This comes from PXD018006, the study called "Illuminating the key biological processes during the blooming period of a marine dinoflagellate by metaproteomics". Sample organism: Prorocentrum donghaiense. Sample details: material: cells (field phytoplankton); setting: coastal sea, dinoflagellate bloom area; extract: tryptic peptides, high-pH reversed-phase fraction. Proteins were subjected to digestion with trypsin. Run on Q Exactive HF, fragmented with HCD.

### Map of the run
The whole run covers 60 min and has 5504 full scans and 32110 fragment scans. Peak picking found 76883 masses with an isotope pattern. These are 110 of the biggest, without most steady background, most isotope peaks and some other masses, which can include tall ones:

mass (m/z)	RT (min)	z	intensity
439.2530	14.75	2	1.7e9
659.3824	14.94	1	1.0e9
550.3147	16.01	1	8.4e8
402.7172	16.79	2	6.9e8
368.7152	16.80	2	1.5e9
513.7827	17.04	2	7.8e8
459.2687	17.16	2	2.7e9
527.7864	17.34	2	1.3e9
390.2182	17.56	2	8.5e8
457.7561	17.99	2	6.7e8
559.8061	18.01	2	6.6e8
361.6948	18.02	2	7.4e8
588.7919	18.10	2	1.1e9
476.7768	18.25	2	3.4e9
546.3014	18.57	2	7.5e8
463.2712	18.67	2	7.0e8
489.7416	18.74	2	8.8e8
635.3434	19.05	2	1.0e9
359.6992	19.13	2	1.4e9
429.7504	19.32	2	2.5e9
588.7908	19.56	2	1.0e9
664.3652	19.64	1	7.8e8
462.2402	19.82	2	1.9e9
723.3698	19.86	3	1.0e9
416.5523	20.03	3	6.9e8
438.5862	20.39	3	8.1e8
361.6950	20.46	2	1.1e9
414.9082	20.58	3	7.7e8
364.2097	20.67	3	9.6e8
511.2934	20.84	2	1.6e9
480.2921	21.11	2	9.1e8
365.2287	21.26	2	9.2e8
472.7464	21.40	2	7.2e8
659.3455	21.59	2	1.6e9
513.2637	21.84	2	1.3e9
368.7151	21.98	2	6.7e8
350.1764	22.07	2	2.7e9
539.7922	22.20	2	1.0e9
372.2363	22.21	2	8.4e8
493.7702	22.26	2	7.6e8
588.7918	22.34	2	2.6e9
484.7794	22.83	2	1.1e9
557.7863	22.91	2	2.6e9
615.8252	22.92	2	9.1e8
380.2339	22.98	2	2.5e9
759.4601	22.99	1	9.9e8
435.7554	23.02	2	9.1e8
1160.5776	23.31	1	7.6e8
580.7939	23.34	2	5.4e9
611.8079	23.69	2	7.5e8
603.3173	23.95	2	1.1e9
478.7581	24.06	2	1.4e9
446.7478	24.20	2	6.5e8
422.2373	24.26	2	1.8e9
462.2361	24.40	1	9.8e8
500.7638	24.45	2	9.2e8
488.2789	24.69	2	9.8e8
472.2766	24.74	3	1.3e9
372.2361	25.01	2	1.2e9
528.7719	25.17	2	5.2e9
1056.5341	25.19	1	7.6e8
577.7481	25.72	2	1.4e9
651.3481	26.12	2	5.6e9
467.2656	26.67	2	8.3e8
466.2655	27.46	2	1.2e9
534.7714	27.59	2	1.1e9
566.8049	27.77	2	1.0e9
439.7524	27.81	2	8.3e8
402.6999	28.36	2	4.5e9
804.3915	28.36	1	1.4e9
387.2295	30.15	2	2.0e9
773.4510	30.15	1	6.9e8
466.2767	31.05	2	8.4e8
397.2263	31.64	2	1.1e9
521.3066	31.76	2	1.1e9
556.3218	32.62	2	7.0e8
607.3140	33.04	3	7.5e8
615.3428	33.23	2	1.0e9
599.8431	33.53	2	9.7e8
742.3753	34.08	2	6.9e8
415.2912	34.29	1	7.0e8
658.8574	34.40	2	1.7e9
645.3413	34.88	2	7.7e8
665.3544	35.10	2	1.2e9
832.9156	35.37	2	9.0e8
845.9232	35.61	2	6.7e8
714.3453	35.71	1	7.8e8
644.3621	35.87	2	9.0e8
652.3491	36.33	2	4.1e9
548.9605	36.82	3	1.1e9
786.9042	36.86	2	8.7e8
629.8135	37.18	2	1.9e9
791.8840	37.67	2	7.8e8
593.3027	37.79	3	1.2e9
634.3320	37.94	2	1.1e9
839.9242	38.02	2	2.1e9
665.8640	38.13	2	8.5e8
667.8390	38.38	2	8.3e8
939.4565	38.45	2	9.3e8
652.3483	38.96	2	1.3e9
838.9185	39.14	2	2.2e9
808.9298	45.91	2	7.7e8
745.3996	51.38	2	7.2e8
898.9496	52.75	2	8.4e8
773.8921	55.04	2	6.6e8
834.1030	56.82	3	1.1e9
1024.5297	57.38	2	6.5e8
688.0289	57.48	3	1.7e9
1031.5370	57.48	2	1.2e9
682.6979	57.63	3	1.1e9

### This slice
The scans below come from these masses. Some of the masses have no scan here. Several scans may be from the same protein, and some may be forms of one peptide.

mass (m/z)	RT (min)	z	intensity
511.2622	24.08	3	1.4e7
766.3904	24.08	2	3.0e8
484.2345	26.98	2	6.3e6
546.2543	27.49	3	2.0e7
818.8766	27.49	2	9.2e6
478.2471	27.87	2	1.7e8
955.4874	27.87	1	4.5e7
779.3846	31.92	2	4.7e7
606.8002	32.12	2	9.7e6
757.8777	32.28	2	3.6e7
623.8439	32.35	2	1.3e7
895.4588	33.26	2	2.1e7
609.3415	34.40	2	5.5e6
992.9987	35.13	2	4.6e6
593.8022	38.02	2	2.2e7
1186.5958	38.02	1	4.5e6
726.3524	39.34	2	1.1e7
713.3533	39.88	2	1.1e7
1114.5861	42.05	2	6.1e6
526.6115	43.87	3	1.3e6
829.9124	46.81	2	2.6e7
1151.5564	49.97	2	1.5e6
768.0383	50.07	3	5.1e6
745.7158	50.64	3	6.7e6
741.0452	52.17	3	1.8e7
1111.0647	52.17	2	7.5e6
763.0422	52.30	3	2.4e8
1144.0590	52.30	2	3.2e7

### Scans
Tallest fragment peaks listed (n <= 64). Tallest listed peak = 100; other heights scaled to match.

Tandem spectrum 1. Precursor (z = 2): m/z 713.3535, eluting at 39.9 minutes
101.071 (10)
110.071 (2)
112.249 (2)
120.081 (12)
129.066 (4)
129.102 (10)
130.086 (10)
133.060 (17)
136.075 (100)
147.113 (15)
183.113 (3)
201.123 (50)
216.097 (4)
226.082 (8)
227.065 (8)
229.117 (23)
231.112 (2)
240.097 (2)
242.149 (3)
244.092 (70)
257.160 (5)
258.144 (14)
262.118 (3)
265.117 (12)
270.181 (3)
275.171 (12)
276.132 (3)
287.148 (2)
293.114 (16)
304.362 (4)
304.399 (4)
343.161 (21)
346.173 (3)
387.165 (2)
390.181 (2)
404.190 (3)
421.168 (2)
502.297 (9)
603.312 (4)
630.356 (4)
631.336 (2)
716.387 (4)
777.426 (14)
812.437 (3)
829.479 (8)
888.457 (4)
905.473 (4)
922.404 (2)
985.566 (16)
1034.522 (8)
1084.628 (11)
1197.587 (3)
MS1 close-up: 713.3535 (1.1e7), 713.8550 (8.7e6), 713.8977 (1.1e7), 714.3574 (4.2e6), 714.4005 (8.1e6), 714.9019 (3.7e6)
Leading candidate: DLYEQFQNLQK
Conf.: very high
Alternatives: nothing close
Peak identities: immonium Q = 101.071; immonium F = 120.081; y1-H2O = 129.102; y1-NH3 = 130.086; immonium Y = 136.075; y1 = 147.113; a2 = 201.123; b2 = 229.117; internal LQ = 242.149; y2-H2O = 257.160; y2-NH3 = 258.144; internal YE-CO = 265.117; y2 = 275.171; internal QF = 276.132; internal YE = 293.114; internal QFQ = 404.190; internal YEQ = 421.168; y4 = 502.297; y5 = 630.356; y6 = 777.426; y7-NH3 = 888.457; y7 = 905.473; y8 = 1034.522; y9 = 1197.587

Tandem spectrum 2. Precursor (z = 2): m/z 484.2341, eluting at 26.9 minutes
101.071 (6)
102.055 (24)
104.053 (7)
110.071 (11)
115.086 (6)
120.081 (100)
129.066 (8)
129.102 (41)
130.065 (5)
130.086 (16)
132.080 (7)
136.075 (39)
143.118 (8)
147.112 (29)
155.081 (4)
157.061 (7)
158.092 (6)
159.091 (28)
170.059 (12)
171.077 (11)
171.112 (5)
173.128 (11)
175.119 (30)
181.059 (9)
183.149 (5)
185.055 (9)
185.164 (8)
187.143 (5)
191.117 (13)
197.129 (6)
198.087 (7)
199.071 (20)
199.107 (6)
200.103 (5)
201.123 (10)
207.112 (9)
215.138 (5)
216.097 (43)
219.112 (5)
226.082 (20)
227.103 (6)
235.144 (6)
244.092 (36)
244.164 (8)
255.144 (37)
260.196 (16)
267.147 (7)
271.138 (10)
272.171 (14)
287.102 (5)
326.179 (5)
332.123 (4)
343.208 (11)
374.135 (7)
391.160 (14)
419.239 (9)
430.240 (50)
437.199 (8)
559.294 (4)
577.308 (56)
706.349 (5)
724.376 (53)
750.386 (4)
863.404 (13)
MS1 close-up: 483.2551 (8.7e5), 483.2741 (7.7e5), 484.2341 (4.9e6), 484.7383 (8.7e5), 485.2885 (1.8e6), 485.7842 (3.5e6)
Leading candidate: NEFFSAPR
Conf.: very high
Alternatives: nothing close
Peak identities: immonium E = 102.055; immonium F = 120.081; y1-NH3 = 158.092; y1 = 175.119; y4-NH3++ = 207.112; a2 = 216.097; b2-H2O = 226.082; b2 = 244.092; y2-NH3 = 255.144; y2 = 272.171; y3-NH3 = 326.179; y3 = 343.208; b3-NH3 = 374.135; b3 = 391.160; y4 = 430.240; y5-H2O = 559.294; y5 = 577.308; y6 = 724.376

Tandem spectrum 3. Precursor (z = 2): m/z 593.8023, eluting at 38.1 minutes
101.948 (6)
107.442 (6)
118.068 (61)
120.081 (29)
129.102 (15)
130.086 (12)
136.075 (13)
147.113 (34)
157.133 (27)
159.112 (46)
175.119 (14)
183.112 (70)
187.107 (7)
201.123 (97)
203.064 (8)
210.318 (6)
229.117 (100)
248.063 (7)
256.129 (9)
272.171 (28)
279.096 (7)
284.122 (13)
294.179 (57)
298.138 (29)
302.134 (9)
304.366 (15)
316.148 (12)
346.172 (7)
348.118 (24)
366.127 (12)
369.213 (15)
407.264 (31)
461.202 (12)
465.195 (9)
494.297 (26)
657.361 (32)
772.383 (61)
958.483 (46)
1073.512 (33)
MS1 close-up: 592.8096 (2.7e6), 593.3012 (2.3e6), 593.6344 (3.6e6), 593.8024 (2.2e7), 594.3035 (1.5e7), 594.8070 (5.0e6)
Leading candidate: LDSVDYSLFK
Conf.: very high
Alternatives: nothing close
Peak identities: immonium F = 120.081; y1-H2O = 129.102; y1-NH3 = 130.086; immonium Y = 136.075; y1 = 147.113; internal SV-CO = 159.112; internal SV = 187.107; a2 = 201.123; internal DS = 203.064; b2 = 229.117; internal DY = 279.096; internal DSV-H2O = 284.122; y2 = 294.179; b3-H2O = 298.138; internal DSV = 302.134; b3 = 316.148; internal DYS-H2O = 348.118; internal DYS = 366.127; y3 = 407.264; internal SVDY = 465.195; y4 = 494.297; y5 = 657.361; y6 = 772.383; y8 = 958.483; y9 = 1073.512

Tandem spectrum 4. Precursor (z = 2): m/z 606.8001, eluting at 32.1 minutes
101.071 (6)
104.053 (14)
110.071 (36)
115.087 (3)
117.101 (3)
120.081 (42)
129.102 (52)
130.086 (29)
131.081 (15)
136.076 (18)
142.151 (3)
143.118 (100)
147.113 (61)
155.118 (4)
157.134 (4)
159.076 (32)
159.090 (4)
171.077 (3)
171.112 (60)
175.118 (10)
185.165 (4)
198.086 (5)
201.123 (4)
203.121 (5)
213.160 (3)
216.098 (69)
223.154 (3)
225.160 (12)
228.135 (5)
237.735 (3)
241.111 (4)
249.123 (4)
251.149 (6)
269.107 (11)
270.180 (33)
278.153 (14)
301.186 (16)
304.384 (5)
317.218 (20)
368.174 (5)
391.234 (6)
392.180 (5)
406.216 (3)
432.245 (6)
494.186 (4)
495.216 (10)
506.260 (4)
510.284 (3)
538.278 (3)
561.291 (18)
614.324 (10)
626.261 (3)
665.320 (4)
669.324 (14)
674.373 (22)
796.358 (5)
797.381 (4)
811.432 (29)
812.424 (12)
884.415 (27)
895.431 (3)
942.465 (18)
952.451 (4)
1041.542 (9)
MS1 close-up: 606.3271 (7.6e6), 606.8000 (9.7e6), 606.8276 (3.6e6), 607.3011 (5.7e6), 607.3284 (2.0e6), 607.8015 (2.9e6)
Leading candidate: TGGLSQYDIMK
Conf.: very high
Alternatives: nothing close
Peak identities: immonium Q = 101.071; immonium M = 104.053; y1-H2O = 129.102; y1-NH3 = 130.086; a2 = 131.081; immonium Y = 136.076; y1 = 147.113; b2 = 159.076; b3-H2O = 198.086; b3 = 216.098; internal GGL = 228.135; y2 = 278.153; y3 = 391.234; internal YDI = 392.180; internal SQYD = 494.186; y4 = 506.260; y5 = 669.324; y6 = 797.381; y7 = 884.415

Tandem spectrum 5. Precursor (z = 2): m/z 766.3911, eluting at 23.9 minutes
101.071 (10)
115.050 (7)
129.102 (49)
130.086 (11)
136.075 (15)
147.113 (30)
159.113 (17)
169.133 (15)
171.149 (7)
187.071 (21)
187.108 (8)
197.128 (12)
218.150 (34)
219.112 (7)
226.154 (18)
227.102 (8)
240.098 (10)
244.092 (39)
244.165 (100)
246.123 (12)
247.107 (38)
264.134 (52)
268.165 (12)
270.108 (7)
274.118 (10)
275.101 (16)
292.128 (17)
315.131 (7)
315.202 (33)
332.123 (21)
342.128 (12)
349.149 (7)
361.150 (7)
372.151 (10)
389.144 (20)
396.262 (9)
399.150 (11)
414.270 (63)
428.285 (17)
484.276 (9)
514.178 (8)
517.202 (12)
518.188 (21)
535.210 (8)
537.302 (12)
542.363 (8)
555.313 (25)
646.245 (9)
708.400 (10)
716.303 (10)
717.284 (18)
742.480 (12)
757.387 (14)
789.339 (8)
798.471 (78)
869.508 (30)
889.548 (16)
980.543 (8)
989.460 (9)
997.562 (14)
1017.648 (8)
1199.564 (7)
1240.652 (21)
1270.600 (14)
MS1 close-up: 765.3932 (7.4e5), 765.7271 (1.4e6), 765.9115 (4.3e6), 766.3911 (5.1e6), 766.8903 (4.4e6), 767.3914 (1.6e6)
Leading candidate: QYGGEQAPSSVLAPK
Conf.: very high
Alternatives: nothing close
Peak identities: a1 = 101.071; internal GG = 115.050; y1-H2O = 129.102; y1-NH3 = 130.086; immonium Y = 136.075; y1 = 147.113; internal SV-CO = 159.113; internal GE = 187.071; internal SV = 187.108; y2-H2O = 226.154; internal GGE = 244.092; y2 = 244.165; a2 = 264.134; b2-H2O = 274.118; b2-NH3 = 275.101; b2 = 292.128; internal GEQ = 315.131; y3 = 315.202; b3-NH3 = 332.123; b3 = 349.149; internal GGEQ = 372.151; b4-NH3 = 389.144; y4 = 428.285; internal PSSVL = 484.276; b5-H2O = 517.202; b5-NH3 = 518.188; b5 = 535.210; internal PSSVLA = 555.313; b6-NH3 = 646.245; b7-H2O = 716.303; b7-NH3 = 717.284; precursor-H2O++ = 757.387; y8 = 798.471; y9 = 869.508; y10-NH3 = 980.543; y10 = 997.562; b12-H2O = 1199.564; y13 = 1240.652; b13-H2O = 1270.600

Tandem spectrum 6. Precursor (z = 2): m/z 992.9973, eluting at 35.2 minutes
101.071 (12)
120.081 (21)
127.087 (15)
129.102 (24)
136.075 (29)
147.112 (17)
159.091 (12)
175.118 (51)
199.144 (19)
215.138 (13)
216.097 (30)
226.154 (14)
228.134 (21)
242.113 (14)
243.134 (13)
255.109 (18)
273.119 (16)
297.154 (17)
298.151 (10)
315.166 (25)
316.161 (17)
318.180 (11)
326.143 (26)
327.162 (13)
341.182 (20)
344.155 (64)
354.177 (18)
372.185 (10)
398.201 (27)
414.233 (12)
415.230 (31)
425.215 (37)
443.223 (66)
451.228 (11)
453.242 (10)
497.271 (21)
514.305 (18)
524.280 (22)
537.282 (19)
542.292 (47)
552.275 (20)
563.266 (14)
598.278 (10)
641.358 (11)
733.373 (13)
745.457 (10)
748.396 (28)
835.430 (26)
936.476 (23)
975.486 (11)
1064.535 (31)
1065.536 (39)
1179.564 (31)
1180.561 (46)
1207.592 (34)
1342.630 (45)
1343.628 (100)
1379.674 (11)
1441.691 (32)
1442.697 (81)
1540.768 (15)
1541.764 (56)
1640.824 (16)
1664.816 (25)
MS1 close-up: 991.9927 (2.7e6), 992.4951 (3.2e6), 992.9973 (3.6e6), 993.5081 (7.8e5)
Leading candidate: GASGAVVVYDQTSPVTFER picked at isotope +2
Conf.: very high
Alternatives: nothing close
Peak identities: a2 = 101.071; immonium F = 120.081; immonium Y = 136.075; y1 = 175.118; internal VV = 199.144; b3 = 216.097; internal GAV = 228.134; b4-H2O = 255.109; b4 = 273.119; internal SGAV = 315.166; a5 = 316.161; b5-H2O = 326.143; b5 = 344.155; a6 = 415.230; b6-H2O = 425.215; b6 = 443.223; y3 = 451.228; b7-H2O = 524.280; b7 = 542.292; y4 = 552.275; b8 = 641.358; y6 = 748.396; y7 = 835.430; y8 = 936.476; y9 = 1064.535; y9 isotope = 1065.536; y10 = 1179.564; y10 isotope = 1180.561; y11 = 1342.630; y11 isotope = 1343.628; y12 = 1441.691; y12 isotope = 1442.697; y13 = 1540.768; y13 isotope = 1541.764

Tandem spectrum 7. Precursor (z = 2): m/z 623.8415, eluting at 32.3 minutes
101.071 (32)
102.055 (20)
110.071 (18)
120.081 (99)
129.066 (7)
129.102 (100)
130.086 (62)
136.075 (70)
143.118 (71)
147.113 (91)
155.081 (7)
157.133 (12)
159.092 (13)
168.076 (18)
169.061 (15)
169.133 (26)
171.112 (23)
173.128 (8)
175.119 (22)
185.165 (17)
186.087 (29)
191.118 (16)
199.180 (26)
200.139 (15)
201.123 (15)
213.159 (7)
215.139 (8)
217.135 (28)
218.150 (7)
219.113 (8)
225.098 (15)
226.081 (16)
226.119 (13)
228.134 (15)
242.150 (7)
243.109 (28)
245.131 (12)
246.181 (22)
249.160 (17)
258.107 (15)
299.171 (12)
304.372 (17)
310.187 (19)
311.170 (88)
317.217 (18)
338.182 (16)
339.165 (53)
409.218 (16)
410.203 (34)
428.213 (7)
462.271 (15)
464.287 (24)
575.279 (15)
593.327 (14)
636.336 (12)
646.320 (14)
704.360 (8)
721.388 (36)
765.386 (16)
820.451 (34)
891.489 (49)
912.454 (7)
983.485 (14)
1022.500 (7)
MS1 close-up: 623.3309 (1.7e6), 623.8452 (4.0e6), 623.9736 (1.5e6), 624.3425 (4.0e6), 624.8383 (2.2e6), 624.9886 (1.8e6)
Leading candidate: QAGVAVQEFAVK
Conf.: high
Alternatives: QGAVAVQEFAVK, very low
Two adjacent residues could be the other way round.
Peak identities, taking the likeliest candidate: a1 = 101.071; immonium E = 102.055; immonium F = 120.081; internal AG = 129.066; y1-H2O = 129.102; y1-NH3 = 130.086; internal VA-CO = 143.118; y1 = 147.113; internal VA = 171.112; internal FA-CO = 191.118; internal VQ-CO = 200.139; internal FA = 219.113; internal VQ = 228.134; y2 = 246.181; internal QE = 258.107; internal AVQ = 299.171; y3 = 317.217; b4-H2O = 338.182; b4-NH3 = 339.165; b5-H2O = 409.218; b5-NH3 = 410.203; internal AVQE = 428.213; y4 = 464.287; y5 = 593.327; b7-H2O = 636.336; y6-NH3 = 704.360; y6 = 721.388; b8-H2O = 765.386; y7 = 820.451; y8 = 891.489; b9-H2O = 912.454; b10-H2O = 983.485

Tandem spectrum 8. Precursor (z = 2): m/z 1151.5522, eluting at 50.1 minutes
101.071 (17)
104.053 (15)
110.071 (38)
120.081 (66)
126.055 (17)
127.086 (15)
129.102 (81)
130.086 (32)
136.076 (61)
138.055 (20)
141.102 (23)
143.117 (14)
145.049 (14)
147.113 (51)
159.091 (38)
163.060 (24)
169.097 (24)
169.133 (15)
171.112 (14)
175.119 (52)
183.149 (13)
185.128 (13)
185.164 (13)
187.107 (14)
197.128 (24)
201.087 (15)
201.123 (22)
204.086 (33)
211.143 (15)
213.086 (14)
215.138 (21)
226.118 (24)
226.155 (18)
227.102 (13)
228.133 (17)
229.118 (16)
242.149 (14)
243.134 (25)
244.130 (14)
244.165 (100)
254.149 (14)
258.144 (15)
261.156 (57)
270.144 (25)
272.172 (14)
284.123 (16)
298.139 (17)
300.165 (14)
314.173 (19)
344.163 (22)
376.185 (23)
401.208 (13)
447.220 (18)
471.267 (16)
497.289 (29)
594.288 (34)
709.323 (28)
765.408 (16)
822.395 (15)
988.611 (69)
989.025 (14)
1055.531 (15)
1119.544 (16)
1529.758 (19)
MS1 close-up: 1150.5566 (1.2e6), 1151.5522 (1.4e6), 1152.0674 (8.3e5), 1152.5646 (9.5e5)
Leading candidate: M[+15.9949]PVESNVHSIADLALDFADNK
Conf.: high
Alternatives: nothing close
Peak identities: immonium M = 104.053; immonium H = 110.071; immonium F = 120.081; y1-H2O = 129.102; y1-NH3 = 130.086; y1 = 147.113; y2-NH3 = 244.130; y2 = 261.156; b3 = 344.163; y3 = 376.185; y4 = 447.220; y5 = 594.288; y7 = 822.395; y14 = 1529.758

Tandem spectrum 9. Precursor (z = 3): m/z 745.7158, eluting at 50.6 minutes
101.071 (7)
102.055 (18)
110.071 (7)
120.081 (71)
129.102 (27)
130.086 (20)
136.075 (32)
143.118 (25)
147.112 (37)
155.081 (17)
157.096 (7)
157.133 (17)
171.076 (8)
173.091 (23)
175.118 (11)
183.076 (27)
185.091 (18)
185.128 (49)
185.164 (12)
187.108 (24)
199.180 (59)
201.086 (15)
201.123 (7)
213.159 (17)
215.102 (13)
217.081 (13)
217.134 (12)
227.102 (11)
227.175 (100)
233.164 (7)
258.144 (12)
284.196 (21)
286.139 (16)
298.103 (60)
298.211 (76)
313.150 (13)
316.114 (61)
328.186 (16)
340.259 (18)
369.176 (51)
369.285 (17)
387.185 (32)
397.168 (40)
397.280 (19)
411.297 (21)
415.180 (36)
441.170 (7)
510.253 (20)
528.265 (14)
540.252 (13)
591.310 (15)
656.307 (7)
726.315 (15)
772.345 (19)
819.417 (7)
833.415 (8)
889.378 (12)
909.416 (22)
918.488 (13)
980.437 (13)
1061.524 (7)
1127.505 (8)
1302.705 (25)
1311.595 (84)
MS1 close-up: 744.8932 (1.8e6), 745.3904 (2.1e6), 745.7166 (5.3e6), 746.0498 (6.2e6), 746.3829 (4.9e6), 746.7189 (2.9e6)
Leading candidate: unknown

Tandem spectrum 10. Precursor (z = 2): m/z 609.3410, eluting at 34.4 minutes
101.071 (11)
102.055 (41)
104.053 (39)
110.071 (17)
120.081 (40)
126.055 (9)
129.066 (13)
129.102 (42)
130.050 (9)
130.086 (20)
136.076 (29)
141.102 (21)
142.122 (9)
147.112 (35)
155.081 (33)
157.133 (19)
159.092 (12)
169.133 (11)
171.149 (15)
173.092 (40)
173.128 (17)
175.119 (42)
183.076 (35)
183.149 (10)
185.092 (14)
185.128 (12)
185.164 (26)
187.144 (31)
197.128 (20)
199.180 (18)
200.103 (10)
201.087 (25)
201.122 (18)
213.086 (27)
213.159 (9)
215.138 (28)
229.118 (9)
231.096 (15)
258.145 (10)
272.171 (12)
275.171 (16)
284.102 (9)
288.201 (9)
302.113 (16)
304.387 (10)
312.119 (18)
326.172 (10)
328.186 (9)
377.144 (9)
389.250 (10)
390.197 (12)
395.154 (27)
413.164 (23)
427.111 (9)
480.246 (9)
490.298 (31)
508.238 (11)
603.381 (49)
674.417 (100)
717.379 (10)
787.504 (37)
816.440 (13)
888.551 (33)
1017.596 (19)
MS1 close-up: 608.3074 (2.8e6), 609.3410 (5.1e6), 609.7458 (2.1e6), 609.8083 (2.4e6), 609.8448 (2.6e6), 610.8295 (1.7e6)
Leading candidate: EAETLALTTLR
Conf.: very high
Alternatives: nothing close
Peak identities: a1 = 102.055; a2 = 173.092; y1 = 175.119; b2-H2O = 183.076; b2 = 201.087; y2 = 288.201; b3-H2O = 312.119; y3 = 389.250; b4-H2O = 413.164; y4 = 490.298; y5 = 603.381; y6 = 674.417; y7 = 787.504; y8 = 888.551; y9 = 1017.596

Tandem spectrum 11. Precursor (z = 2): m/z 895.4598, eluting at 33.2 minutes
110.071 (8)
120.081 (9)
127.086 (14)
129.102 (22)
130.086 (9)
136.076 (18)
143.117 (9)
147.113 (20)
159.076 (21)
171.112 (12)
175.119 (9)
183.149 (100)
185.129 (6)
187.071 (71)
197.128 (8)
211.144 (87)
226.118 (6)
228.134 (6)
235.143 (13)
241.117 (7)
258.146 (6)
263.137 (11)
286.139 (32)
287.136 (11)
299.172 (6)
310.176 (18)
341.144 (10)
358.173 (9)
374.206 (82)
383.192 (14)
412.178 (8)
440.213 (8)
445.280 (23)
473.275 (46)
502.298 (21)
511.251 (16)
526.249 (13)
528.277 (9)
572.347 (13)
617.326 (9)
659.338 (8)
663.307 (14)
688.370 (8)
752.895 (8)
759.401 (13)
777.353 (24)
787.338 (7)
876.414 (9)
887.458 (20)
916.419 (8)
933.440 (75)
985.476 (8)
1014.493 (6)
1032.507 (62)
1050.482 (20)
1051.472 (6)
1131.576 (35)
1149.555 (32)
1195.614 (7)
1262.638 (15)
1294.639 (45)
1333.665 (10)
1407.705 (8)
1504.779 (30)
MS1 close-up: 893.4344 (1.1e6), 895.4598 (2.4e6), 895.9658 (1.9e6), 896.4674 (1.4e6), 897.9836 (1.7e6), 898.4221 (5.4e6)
Leading candidate: DAVPIYVVGVNHSEYK
Conf.: moderate
Alternatives: nothing close
Peak identities: immonium H = 110.071; y1-H2O = 129.102; y1-NH3 = 130.086; immonium Y = 136.076; internal AV-CO = 143.117; y1 = 147.113; a2 = 159.076; internal AV = 171.112; internal PI-CO = 183.149; b2 = 187.071; internal VP = 197.128; internal PI = 211.144; internal YV-CO = 235.143; a3 = 258.146; internal YV = 263.137; b3 = 286.139; y2 = 310.176; internal PIY = 374.206; b4 = 383.192; internal VPIY = 473.275; y4 = 526.249; b6 = 659.338; y5 = 663.307; y13++ = 752.895; y6 = 777.353; y7 = 876.414; y8-NH3 = 916.419; y8 = 933.440; y9-H2O = 1014.493; y9 = 1032.507; y10 = 1131.576; y11 = 1294.639; y13 = 1504.779

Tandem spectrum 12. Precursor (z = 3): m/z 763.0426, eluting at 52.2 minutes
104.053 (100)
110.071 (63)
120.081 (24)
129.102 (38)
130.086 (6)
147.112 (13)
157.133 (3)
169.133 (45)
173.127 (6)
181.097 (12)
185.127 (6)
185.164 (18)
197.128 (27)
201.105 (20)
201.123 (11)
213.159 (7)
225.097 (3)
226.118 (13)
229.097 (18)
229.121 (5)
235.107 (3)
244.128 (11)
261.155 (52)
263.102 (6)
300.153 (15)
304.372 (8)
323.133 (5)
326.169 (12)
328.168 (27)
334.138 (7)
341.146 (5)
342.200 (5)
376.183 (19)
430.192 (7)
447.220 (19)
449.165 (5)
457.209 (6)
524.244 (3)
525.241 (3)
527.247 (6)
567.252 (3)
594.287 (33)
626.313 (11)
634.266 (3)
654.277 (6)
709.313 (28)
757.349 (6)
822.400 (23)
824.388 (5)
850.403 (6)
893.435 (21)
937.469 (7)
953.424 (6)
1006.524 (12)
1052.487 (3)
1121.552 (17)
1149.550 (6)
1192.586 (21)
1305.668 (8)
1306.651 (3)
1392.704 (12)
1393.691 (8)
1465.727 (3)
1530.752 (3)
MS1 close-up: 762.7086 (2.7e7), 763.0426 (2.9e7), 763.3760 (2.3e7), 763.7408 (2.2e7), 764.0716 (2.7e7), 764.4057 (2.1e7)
Leading candidate: MPVESNVHSIADLALDFADNK picked at isotope +1
Conf.: very high
Alternatives: nothing close
Peak identities: immonium M = 104.053; immonium H = 110.071; immonium F = 120.081; y1-H2O = 129.102; y1-NH3 = 130.086; y1 = 147.112; internal IA-CO = 157.133; internal PV-CO = 169.133; internal SI-CO = 173.127; internal IA = 185.127; internal PV = 197.128; a2 = 201.105; internal SI = 201.123; internal HS = 225.097; b2 = 229.097; internal DF-CO = 235.107; y2-NH3 = 244.128; y2 = 261.155; internal DF = 263.102; internal IAD = 300.153; internal PVE = 326.169; b3 = 328.168; internal DFA = 334.138; y3 = 376.183; y4-NH3 = 430.192; y4 = 447.220; internal DFAD = 449.165; b4 = 457.209; internal PVESN = 527.247; y5 = 594.287; internal PVESNV = 626.313; y6 = 709.313; b7 = 757.349; y7 = 822.400; y8 = 893.435; y9 = 1006.524; y10 = 1121.552; y11 = 1192.586; y12 = 1305.668; y13 = 1392.704; b13 = 1393.691

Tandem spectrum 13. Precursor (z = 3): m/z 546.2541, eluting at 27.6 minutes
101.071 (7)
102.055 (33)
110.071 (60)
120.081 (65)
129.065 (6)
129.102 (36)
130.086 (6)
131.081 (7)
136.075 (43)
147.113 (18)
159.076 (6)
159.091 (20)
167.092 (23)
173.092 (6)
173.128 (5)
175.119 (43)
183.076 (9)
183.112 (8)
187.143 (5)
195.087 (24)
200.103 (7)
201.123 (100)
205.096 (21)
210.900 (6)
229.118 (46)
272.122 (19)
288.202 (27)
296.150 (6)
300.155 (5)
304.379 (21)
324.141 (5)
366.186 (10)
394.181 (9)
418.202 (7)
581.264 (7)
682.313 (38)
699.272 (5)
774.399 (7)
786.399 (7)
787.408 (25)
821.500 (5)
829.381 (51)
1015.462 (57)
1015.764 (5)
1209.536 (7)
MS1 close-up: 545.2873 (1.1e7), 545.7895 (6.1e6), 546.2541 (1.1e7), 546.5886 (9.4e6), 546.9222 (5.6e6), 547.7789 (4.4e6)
Leading candidate: VEAQGHWFTYNER
Conf.: very high
Alternatives: nothing close
Peak identities: immonium Q = 101.071; immonium E = 102.055; immonium H = 110.071; immonium F = 120.081; immonium Y = 136.075; immonium W = 159.091; internal GH-CO = 167.092; y1 = 175.119; internal GH = 195.087; internal AQ = 200.103; a2 = 201.123; b2 = 229.118; b3 = 300.155; internal AQGH = 394.181; y3 = 418.202; y4 = 581.264; y5 = 682.313; y6 = 829.381; y7 = 1015.462; y9 = 1209.536

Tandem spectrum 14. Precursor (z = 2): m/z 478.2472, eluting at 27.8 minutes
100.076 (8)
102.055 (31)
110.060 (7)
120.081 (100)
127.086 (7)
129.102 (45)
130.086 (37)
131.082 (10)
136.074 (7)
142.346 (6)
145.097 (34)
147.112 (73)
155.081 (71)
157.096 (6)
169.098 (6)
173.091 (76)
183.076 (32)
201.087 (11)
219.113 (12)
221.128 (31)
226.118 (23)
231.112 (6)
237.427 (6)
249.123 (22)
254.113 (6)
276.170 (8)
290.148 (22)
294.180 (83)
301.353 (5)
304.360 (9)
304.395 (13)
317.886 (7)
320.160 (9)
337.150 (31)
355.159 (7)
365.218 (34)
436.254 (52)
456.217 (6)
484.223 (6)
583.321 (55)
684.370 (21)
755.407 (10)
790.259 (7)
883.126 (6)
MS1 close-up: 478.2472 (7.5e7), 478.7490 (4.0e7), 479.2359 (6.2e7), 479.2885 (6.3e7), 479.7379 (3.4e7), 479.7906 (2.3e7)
Leading candidate: EAATFAAFK
Conf.: very high
Alternatives: nothing close
Peak identities: a1 = 102.055; immonium F = 120.081; y1-H2O = 129.102; y1-NH3 = 130.086; y1 = 147.112; a2 = 173.091; b2-H2O = 183.076; b2 = 201.087; internal FA = 219.113; internal TF-CO = 221.128; internal TF-H2O = 231.112; internal TF = 249.123; b3-H2O = 254.113; y2-H2O = 276.170; internal FAA = 290.148; y2 = 294.180; internal ATF = 320.160; b4-H2O = 355.159; y3 = 365.218; y4 = 436.254; y5 = 583.321; y6 = 684.370; y7 = 755.407

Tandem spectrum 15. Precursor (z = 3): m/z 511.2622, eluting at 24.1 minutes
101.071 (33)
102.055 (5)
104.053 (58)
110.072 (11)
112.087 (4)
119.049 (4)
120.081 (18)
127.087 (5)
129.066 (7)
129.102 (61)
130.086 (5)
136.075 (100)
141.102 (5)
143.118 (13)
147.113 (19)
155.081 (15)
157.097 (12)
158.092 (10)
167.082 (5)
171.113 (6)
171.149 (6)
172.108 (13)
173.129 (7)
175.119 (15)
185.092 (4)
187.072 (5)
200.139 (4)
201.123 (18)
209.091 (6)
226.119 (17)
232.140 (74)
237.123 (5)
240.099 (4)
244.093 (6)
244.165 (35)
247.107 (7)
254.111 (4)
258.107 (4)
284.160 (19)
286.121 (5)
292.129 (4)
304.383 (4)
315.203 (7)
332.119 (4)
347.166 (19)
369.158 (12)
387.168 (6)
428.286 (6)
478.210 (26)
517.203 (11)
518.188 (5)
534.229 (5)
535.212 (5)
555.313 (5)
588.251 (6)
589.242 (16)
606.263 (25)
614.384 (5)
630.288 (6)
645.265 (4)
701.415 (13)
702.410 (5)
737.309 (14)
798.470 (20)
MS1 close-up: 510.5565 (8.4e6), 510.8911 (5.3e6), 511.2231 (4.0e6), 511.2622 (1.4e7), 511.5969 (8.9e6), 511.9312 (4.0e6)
The same neutral mass as scan 5, at another charge and at about the same time. The peaks in common include that scan's b2, b5, y1, y2, y3, y4 and y8.
Leading candidate: QYGGEQAPSSVLAPK
Conf.: very high
Alternatives: nothing close
Peak identities: a1 = 101.071; immonium E = 102.055; y1-H2O = 129.102; y1-NH3 = 130.086; immonium Y = 136.075; y1 = 147.113; internal GGE = 244.093; y2 = 244.165; b2 = 292.129; y3 = 315.203; b3-NH3 = 332.119; y4 = 428.286; b5-H2O = 517.203; b5-NH3 = 518.188; b5 = 535.212; internal PSSVLA = 555.313; y6 = 614.384; b6-H2O = 645.265; y7 = 701.415; y8 = 798.470

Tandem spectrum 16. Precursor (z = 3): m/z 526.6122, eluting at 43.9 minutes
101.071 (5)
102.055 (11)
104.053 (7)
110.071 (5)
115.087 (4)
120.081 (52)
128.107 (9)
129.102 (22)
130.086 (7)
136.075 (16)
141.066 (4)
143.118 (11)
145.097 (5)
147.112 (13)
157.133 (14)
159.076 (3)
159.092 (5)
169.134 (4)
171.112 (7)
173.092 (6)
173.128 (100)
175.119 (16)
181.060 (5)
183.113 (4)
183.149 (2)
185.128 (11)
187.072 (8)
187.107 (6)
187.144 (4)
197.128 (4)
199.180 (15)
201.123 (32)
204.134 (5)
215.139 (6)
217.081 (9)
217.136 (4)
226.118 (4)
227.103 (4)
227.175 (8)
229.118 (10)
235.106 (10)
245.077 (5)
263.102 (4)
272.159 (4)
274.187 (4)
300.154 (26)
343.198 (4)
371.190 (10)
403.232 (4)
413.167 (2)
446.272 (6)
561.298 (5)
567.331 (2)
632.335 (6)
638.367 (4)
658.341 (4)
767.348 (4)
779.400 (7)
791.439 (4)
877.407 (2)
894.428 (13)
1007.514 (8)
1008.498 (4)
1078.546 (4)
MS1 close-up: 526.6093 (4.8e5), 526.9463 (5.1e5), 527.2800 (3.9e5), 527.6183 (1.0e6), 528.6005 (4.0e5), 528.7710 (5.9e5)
Leading candidate: SIADLALDFADNKGK
Conf.: very high
Alternatives: nothing close
Peak identities: immonium F = 120.081; y1-H2O = 129.102; y1-NH3 = 130.086; y1 = 147.112; internal IA-CO = 157.133; internal AD-CO = 159.076; a2 = 173.128; b2-H2O = 183.113; internal IA = 185.128; internal AD = 187.072; y2-NH3 = 187.107; b2 = 201.123; y2 = 204.134; internal DL = 229.118; internal DF-CO = 235.106; internal DF = 263.102; b3 = 272.159; internal IAD = 300.154; internal ADLA = 371.190; y4 = 446.272; y5 = 561.298; y6 = 632.335; y7 = 779.400; y8-NH3 = 877.407; y8 = 894.428; y9 = 1007.514; y10 = 1078.546

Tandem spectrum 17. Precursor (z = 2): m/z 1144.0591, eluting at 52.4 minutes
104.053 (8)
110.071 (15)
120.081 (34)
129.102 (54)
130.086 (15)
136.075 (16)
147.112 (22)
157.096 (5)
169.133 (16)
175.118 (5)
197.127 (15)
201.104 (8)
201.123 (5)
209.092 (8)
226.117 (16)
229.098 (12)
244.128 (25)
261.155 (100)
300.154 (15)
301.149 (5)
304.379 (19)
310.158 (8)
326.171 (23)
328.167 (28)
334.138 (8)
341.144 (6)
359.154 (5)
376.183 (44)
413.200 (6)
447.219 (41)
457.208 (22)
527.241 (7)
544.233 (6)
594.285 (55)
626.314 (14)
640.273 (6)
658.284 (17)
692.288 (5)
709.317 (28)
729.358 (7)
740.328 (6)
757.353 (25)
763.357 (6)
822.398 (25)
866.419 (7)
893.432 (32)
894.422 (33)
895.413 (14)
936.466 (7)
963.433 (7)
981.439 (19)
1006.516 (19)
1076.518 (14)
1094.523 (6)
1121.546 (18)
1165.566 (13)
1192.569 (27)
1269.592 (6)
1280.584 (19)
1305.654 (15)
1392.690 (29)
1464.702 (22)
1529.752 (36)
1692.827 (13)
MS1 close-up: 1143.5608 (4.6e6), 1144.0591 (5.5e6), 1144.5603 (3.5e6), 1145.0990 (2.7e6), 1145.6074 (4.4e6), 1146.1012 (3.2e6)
Leading candidate: MPVESNVHSIADLALDFADNK picked at isotope +1
Conf.: very high
Alternatives: nothing close
Peak identities: immonium M = 104.053; immonium H = 110.071; immonium F = 120.081; y1-H2O = 129.102; y1-NH3 = 130.086; y1 = 147.112; internal PV-CO = 169.133; internal PV = 197.127; a2 = 201.104; internal SI = 201.123; b2 = 229.098; y2-NH3 = 244.128; y2 = 261.155; internal IAD = 300.154; internal SNV = 301.149; b3-H2O = 310.158; internal PVE = 326.171; b3 = 328.167; internal DFA = 334.138; y3-NH3 = 359.154; y3 = 376.183; internal PVES = 413.200; y4 = 447.219; b4 = 457.208; internal PVESN = 527.241; b5 = 544.233; y5 = 594.285; internal PVESNV = 626.314; b6-H2O = 640.273; b6 = 658.284; y6-NH3 = 692.288; y6 = 709.317; a7 = 729.358; b7-NH3 = 740.328; b7 = 757.353; y7 = 822.398; a8 = 866.419; y8 = 893.432; b8 = 894.422; b9-H2O = 963.433; b9 = 981.439; y9 = 1006.516; b10-H2O = 1076.518; b10 = 1094.523; y10 = 1121.546; b11 = 1165.566; y11 = 1192.569; b12 = 1280.584; y12 = 1305.654; y13 = 1392.690; b14 = 1464.702; y14 = 1529.752; b16 = 1692.827

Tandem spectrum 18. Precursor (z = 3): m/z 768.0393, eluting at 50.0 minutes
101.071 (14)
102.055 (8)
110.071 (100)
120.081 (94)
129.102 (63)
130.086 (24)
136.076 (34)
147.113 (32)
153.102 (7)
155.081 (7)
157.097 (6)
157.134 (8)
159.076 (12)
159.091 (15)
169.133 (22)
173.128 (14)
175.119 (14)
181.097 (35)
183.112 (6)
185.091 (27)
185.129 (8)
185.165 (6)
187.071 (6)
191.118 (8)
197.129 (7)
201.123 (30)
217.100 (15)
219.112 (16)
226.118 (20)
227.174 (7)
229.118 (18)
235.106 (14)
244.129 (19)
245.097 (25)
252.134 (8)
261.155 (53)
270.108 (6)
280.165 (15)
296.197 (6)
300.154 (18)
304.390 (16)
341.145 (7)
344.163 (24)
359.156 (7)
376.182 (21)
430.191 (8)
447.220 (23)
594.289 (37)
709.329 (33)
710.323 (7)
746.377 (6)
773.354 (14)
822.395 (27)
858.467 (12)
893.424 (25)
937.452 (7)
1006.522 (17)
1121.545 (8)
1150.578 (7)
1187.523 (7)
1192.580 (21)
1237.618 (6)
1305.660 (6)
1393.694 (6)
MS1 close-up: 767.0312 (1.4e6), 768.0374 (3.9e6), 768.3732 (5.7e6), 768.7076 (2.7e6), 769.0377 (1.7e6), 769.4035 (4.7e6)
Same neutral mass as scan 8, at another charge and at about the same time. Recurring here: scan 8's b3, y1, y2, y3, y4, y5 and y7.
Leading candidate: M[+15.9949]PVESNVHSIADLALDFADNK
Conf.: very high
Alternatives: nothing close
Peak identities: immonium E = 102.055; immonium H = 110.071; immonium F = 120.081; y1-H2O = 129.102; y1-NH3 = 130.086; y1 = 147.113; internal IA-CO = 157.134; internal AD-CO = 159.076; internal PV-CO = 169.133; internal SI-CO = 173.128; b2-CH4SO = 181.097; internal SI-H2O = 183.112; internal IA = 185.129; internal AD = 187.071; internal FA-CO = 191.118; internal PV = 197.129; internal SI = 201.123; a2 = 217.100; internal FA = 219.112; internal VE = 229.118; y2-NH3 = 244.129; b2 = 245.097; y2 = 261.155; b3-CH4SO = 280.165; internal IAD = 300.154; b3 = 344.163; y3-NH3 = 359.156; y3 = 376.182; y4-NH3 = 430.191; y4 = 447.220; y5 = 594.289; y6 = 709.329; b7 = 773.354; y7 = 822.395; y8 = 893.424; y9 = 1006.522; y10 = 1121.545; y11 = 1192.580; y12 = 1305.660

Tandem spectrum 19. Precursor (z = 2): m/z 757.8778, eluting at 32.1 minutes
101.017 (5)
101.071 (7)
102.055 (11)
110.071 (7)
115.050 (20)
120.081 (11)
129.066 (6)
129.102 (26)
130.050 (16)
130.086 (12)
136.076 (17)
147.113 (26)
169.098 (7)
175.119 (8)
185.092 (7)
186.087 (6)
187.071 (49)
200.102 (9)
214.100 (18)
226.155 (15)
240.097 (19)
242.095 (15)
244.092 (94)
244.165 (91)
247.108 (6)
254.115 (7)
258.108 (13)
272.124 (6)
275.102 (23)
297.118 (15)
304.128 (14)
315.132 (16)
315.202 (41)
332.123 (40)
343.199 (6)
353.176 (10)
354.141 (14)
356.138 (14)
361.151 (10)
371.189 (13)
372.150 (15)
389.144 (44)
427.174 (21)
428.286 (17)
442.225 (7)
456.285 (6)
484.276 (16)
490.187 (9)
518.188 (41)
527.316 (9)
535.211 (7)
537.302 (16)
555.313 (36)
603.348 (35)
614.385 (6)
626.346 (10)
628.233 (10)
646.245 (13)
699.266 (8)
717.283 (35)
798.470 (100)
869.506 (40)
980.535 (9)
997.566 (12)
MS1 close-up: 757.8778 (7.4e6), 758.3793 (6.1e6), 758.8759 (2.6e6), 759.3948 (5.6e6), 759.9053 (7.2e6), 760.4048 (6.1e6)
Compared with scan 15, the neutral mass is about 17.02 Da lighter. The peaks in common include that scan's y1, y2, y3, y4, y6 and y8. Shifted by that mass: scan 15's b2 to 275.102, b5 to 518.188.
Leading candidate: [-17.0265]-QYGGEQAPSSVLAPK
Conf.: very high
Alternatives: nothing close
Peak identities: immonium Q = 101.071; immonium E = 102.055; internal GG = 115.050; y1-H2O = 129.102; y1-NH3 = 130.086; immonium Y = 136.076; y1 = 147.113; internal AP = 169.098; internal PS = 185.092; internal GE = 187.071; internal QA = 200.102; y2-H2O = 226.155; internal EQ-H2O = 240.097; internal GGE = 244.092; y2 = 244.165; a2 = 247.108; internal PSS-H2O = 254.115; internal EQ = 258.108; internal PSS = 272.124; b2 = 275.102; internal GEQ-H2O = 297.118; a3 = 304.128; internal GEQ = 315.132; y3 = 315.202; b3 = 332.123; a4 = 361.151; internal PSSV = 371.189; internal GGEQ = 372.150; b4 = 389.144; y4 = 428.286; internal PSSVL = 484.276; b5 = 518.188; internal PSSVLA = 555.313; y6 = 614.385; b6-H2O = 628.233; b6 = 646.245; b7-H2O = 699.266; b7 = 717.283; y8 = 798.470; y9 = 869.506; y10-NH3 = 980.535; y10 = 997.566

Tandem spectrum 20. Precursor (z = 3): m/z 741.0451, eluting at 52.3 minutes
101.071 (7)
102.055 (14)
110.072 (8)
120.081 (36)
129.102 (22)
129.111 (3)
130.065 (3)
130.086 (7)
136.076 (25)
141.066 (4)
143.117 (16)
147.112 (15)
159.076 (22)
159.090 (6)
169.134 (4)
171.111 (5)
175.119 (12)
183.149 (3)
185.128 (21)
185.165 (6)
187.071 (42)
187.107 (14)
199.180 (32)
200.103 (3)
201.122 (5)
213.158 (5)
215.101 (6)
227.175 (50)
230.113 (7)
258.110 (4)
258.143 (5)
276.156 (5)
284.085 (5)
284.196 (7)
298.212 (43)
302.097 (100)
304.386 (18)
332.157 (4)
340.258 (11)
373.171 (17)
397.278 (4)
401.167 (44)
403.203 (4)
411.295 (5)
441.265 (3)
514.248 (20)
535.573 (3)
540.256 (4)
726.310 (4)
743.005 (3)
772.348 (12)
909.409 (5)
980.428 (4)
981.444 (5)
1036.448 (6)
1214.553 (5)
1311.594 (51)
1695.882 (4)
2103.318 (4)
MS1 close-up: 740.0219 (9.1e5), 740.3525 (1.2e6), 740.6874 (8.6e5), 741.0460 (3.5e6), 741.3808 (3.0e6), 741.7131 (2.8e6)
Leading candidate: DADVIILAVPSFAHGEYFEK
Conf.: very high
Alternatives: nothing close
Peak identities: immonium E = 102.055; immonium H = 110.072; immonium F = 120.081; y1-H2O = 129.102; y1-NH3 = 130.086; immonium Y = 136.076; internal AV-CO = 143.117; y1 = 147.112; a2 = 159.076; internal AV = 171.111; internal LA = 185.128; internal VI-CO = 185.165; b2 = 187.071; internal DV-CO = 187.107; internal II-CO = 199.180; internal VI = 213.158; internal DV = 215.101; internal II = 227.175; y2-H2O = 258.143; y2 = 276.156; b3-H2O = 284.085; internal LAV = 284.196; internal ILA = 298.212; b3 = 302.097; internal PSF = 332.157; internal IIL = 340.258; a4 = 373.171; internal ILAV = 397.278; b4 = 401.167; internal IILA = 411.295; b5 = 514.248; internal PSFAH = 540.256; y6 = 772.348; y7 = 909.409; y10 = 1214.553; y11 = 1311.594

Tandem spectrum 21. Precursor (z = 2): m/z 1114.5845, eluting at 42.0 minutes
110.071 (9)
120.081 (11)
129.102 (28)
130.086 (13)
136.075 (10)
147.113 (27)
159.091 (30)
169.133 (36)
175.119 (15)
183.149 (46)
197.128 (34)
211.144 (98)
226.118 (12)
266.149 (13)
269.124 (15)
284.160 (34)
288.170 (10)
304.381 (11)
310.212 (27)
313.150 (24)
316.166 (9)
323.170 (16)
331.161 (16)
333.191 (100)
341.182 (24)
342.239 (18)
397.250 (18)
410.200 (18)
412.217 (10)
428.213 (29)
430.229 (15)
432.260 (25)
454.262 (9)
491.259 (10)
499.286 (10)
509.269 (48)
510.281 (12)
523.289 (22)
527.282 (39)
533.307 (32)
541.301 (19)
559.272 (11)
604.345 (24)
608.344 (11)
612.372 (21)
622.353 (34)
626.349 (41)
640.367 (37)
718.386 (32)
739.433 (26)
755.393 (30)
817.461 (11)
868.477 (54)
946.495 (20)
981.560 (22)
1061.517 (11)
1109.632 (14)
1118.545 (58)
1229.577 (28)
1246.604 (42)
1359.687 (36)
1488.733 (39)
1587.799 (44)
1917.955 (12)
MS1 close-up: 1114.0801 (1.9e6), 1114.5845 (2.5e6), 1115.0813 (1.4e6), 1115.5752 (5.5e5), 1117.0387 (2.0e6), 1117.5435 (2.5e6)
Leading candidate: no confident match

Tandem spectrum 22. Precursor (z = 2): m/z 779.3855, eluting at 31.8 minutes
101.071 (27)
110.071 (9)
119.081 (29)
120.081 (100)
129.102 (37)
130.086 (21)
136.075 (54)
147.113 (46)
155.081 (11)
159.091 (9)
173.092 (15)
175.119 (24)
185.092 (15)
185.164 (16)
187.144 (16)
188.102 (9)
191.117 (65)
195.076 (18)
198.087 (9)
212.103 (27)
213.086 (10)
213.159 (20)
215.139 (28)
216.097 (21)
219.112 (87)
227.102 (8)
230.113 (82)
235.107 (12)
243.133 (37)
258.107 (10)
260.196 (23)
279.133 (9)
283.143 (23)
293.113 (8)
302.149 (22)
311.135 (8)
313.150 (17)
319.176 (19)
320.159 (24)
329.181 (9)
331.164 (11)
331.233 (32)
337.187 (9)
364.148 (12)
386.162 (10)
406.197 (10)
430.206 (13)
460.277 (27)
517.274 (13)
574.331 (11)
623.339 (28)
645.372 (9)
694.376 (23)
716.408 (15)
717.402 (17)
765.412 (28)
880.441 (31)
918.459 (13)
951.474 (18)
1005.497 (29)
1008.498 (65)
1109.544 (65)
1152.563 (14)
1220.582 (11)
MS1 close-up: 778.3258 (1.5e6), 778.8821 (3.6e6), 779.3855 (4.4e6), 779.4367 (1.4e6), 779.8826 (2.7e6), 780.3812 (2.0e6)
Leading candidate: FATQTGADAAYEALK picked at isotope +1
Conf.: very high
Alternatives: nothing close
Peak identities: immonium Q = 101.071; immonium F = 120.081; y1-H2O = 129.102; y1-NH3 = 130.086; immonium Y = 136.075; y1 = 147.113; internal AT-H2O = 155.081; internal AT = 173.092; a2 = 191.117; internal TQ-H2O = 212.103; b2 = 219.112; internal TQ = 230.113; internal AY = 235.107; internal ADA = 258.107; y2 = 260.196; internal YE = 293.113; b3-H2O = 302.149; b3 = 320.159; y3 = 331.233; internal AYE = 364.148; b4-H2O = 430.206; y4 = 460.277; y5 = 623.339; y6 = 694.376; y7 = 765.412; y8 = 880.441; y9 = 951.474; y10 = 1008.498; y11 = 1109.544; y12-NH3 = 1220.582

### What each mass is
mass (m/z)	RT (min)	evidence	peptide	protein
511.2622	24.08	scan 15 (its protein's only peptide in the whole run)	QYGGEQAPSSVLAPK	60S ribosomal protein L12 (A0ABN9VVN1) (rests on one peptide)
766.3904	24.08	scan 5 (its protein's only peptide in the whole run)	QYGGEQAPSSVLAPK	60S ribosomal protein L12 (A0ABN9VVN1) (rests on one peptide)
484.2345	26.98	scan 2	NEFFSAPR	aspartyl aminopeptidase (A0ABN9UTY7)
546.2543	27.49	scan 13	VEAQGHWFTYNER	Proteasome alpha-type subunits domain-containing protein (A0ABN9RCJ1)
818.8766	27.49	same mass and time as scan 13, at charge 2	VEAQGHWFTYNER	Proteasome alpha-type subunits domain-containing protein (A0ABN9RCJ1)
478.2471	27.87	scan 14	EAATFAAFK	Uncharacterized protein (A0ABN9Y4J9)
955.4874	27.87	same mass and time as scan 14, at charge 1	EAATFAAFK	Uncharacterized protein (A0ABN9Y4J9)
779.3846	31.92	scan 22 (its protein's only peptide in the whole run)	FATQTGADAAYEALK picked at isotope +1	Beta-lactamase-related domain-containing protein (A0ABN9X0W8) (rests on one peptide)
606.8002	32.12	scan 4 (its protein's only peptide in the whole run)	TGGLSQYDIMK	leucine--tRNA ligase (A0ABN9V692) (rests on one peptide)
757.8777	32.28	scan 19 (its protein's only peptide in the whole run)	[-17.0265]-QYGGEQAPSSVLAPK	60S ribosomal protein L12 (A0ABN9VVN1) (rests on one peptide)
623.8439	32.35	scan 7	QAGVAVQEFAVK	aspartyl aminopeptidase (A0ABN9UTY7)
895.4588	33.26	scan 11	DAVPIYVVGVNHSEYK (uncertain)	-
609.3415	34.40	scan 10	EAETLALTTLR	Proteasome alpha-type subunits domain-containing protein (A0ABN9RCJ1)
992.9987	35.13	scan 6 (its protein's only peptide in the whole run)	GASGAVVVYDQTSPVTFER picked at isotope +2	Ras-related protein Rab-5C (A0ABN9UMK9) (rests on one peptide)
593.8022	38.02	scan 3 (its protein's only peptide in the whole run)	LDSVDYSLFK	EIF-4F 25 kDa subunit (A0ABN9RBG2) (rests on one peptide)
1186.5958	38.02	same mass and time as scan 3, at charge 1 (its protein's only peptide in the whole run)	LDSVDYSLFK	EIF-4F 25 kDa subunit (A0ABN9RBG2) (rests on one peptide)
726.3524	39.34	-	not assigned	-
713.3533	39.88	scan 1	DLYEQFQNLQK	Signal recognition particle 54 kDa protein (A0ABN9TFN8)
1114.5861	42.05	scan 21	not assigned	-
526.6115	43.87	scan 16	SIADLALDFADNKGK	Proteasome alpha-type subunits domain-containing protein (A0ABN9RCJ1)
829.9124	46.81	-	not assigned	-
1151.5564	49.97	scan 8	M[+15.9949]PVESNVHSIADLALDFADNK	Proteasome alpha-type subunits domain-containing protein (A0ABN9RCJ1)
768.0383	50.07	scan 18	M[+15.9949]PVESNVHSIADLALDFADNK	Proteasome alpha-type subunits domain-containing protein (A0ABN9RCJ1)
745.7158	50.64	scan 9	not assigned	-
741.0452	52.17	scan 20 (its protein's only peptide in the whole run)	DADVIILAVPSFAHGEYFEK	Opine dehydrogenase domain-containing protein (A0ABN9VVY6) (rests on one peptide)
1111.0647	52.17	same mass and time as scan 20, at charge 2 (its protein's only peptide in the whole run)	DADVIILAVPSFAHGEYFEK	Opine dehydrogenase domain-containing protein (A0ABN9VVY6) (rests on one peptide)
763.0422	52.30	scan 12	MPVESNVHSIADLALDFADNK picked at isotope +1	Proteasome alpha-type subunits domain-containing protein (A0ABN9RCJ1)
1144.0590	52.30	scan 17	MPVESNVHSIADLALDFADNK picked at isotope +1	Proteasome alpha-type subunits domain-containing protein (A0ABN9RCJ1)

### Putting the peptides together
- Scans 2 and 7: 2 peptides of aspartyl aminopeptidase (PCOR1329_LOCUS51664, A0ABN9UTY7, Prorocentrum cordatum). These scans cover residues 216-223 and 358-369 of its 436 residues.
- Scans 8, 10, 12, 13, 16, 17 and 18: 4 peptides of Proteasome alpha-type subunits domain-containing protein (PCOR1329_LOCUS19289, A0ABN9RCJ1, Prorocentrum cordatum). These scans cover residues 173-208 and 273-283 of its 338 residues.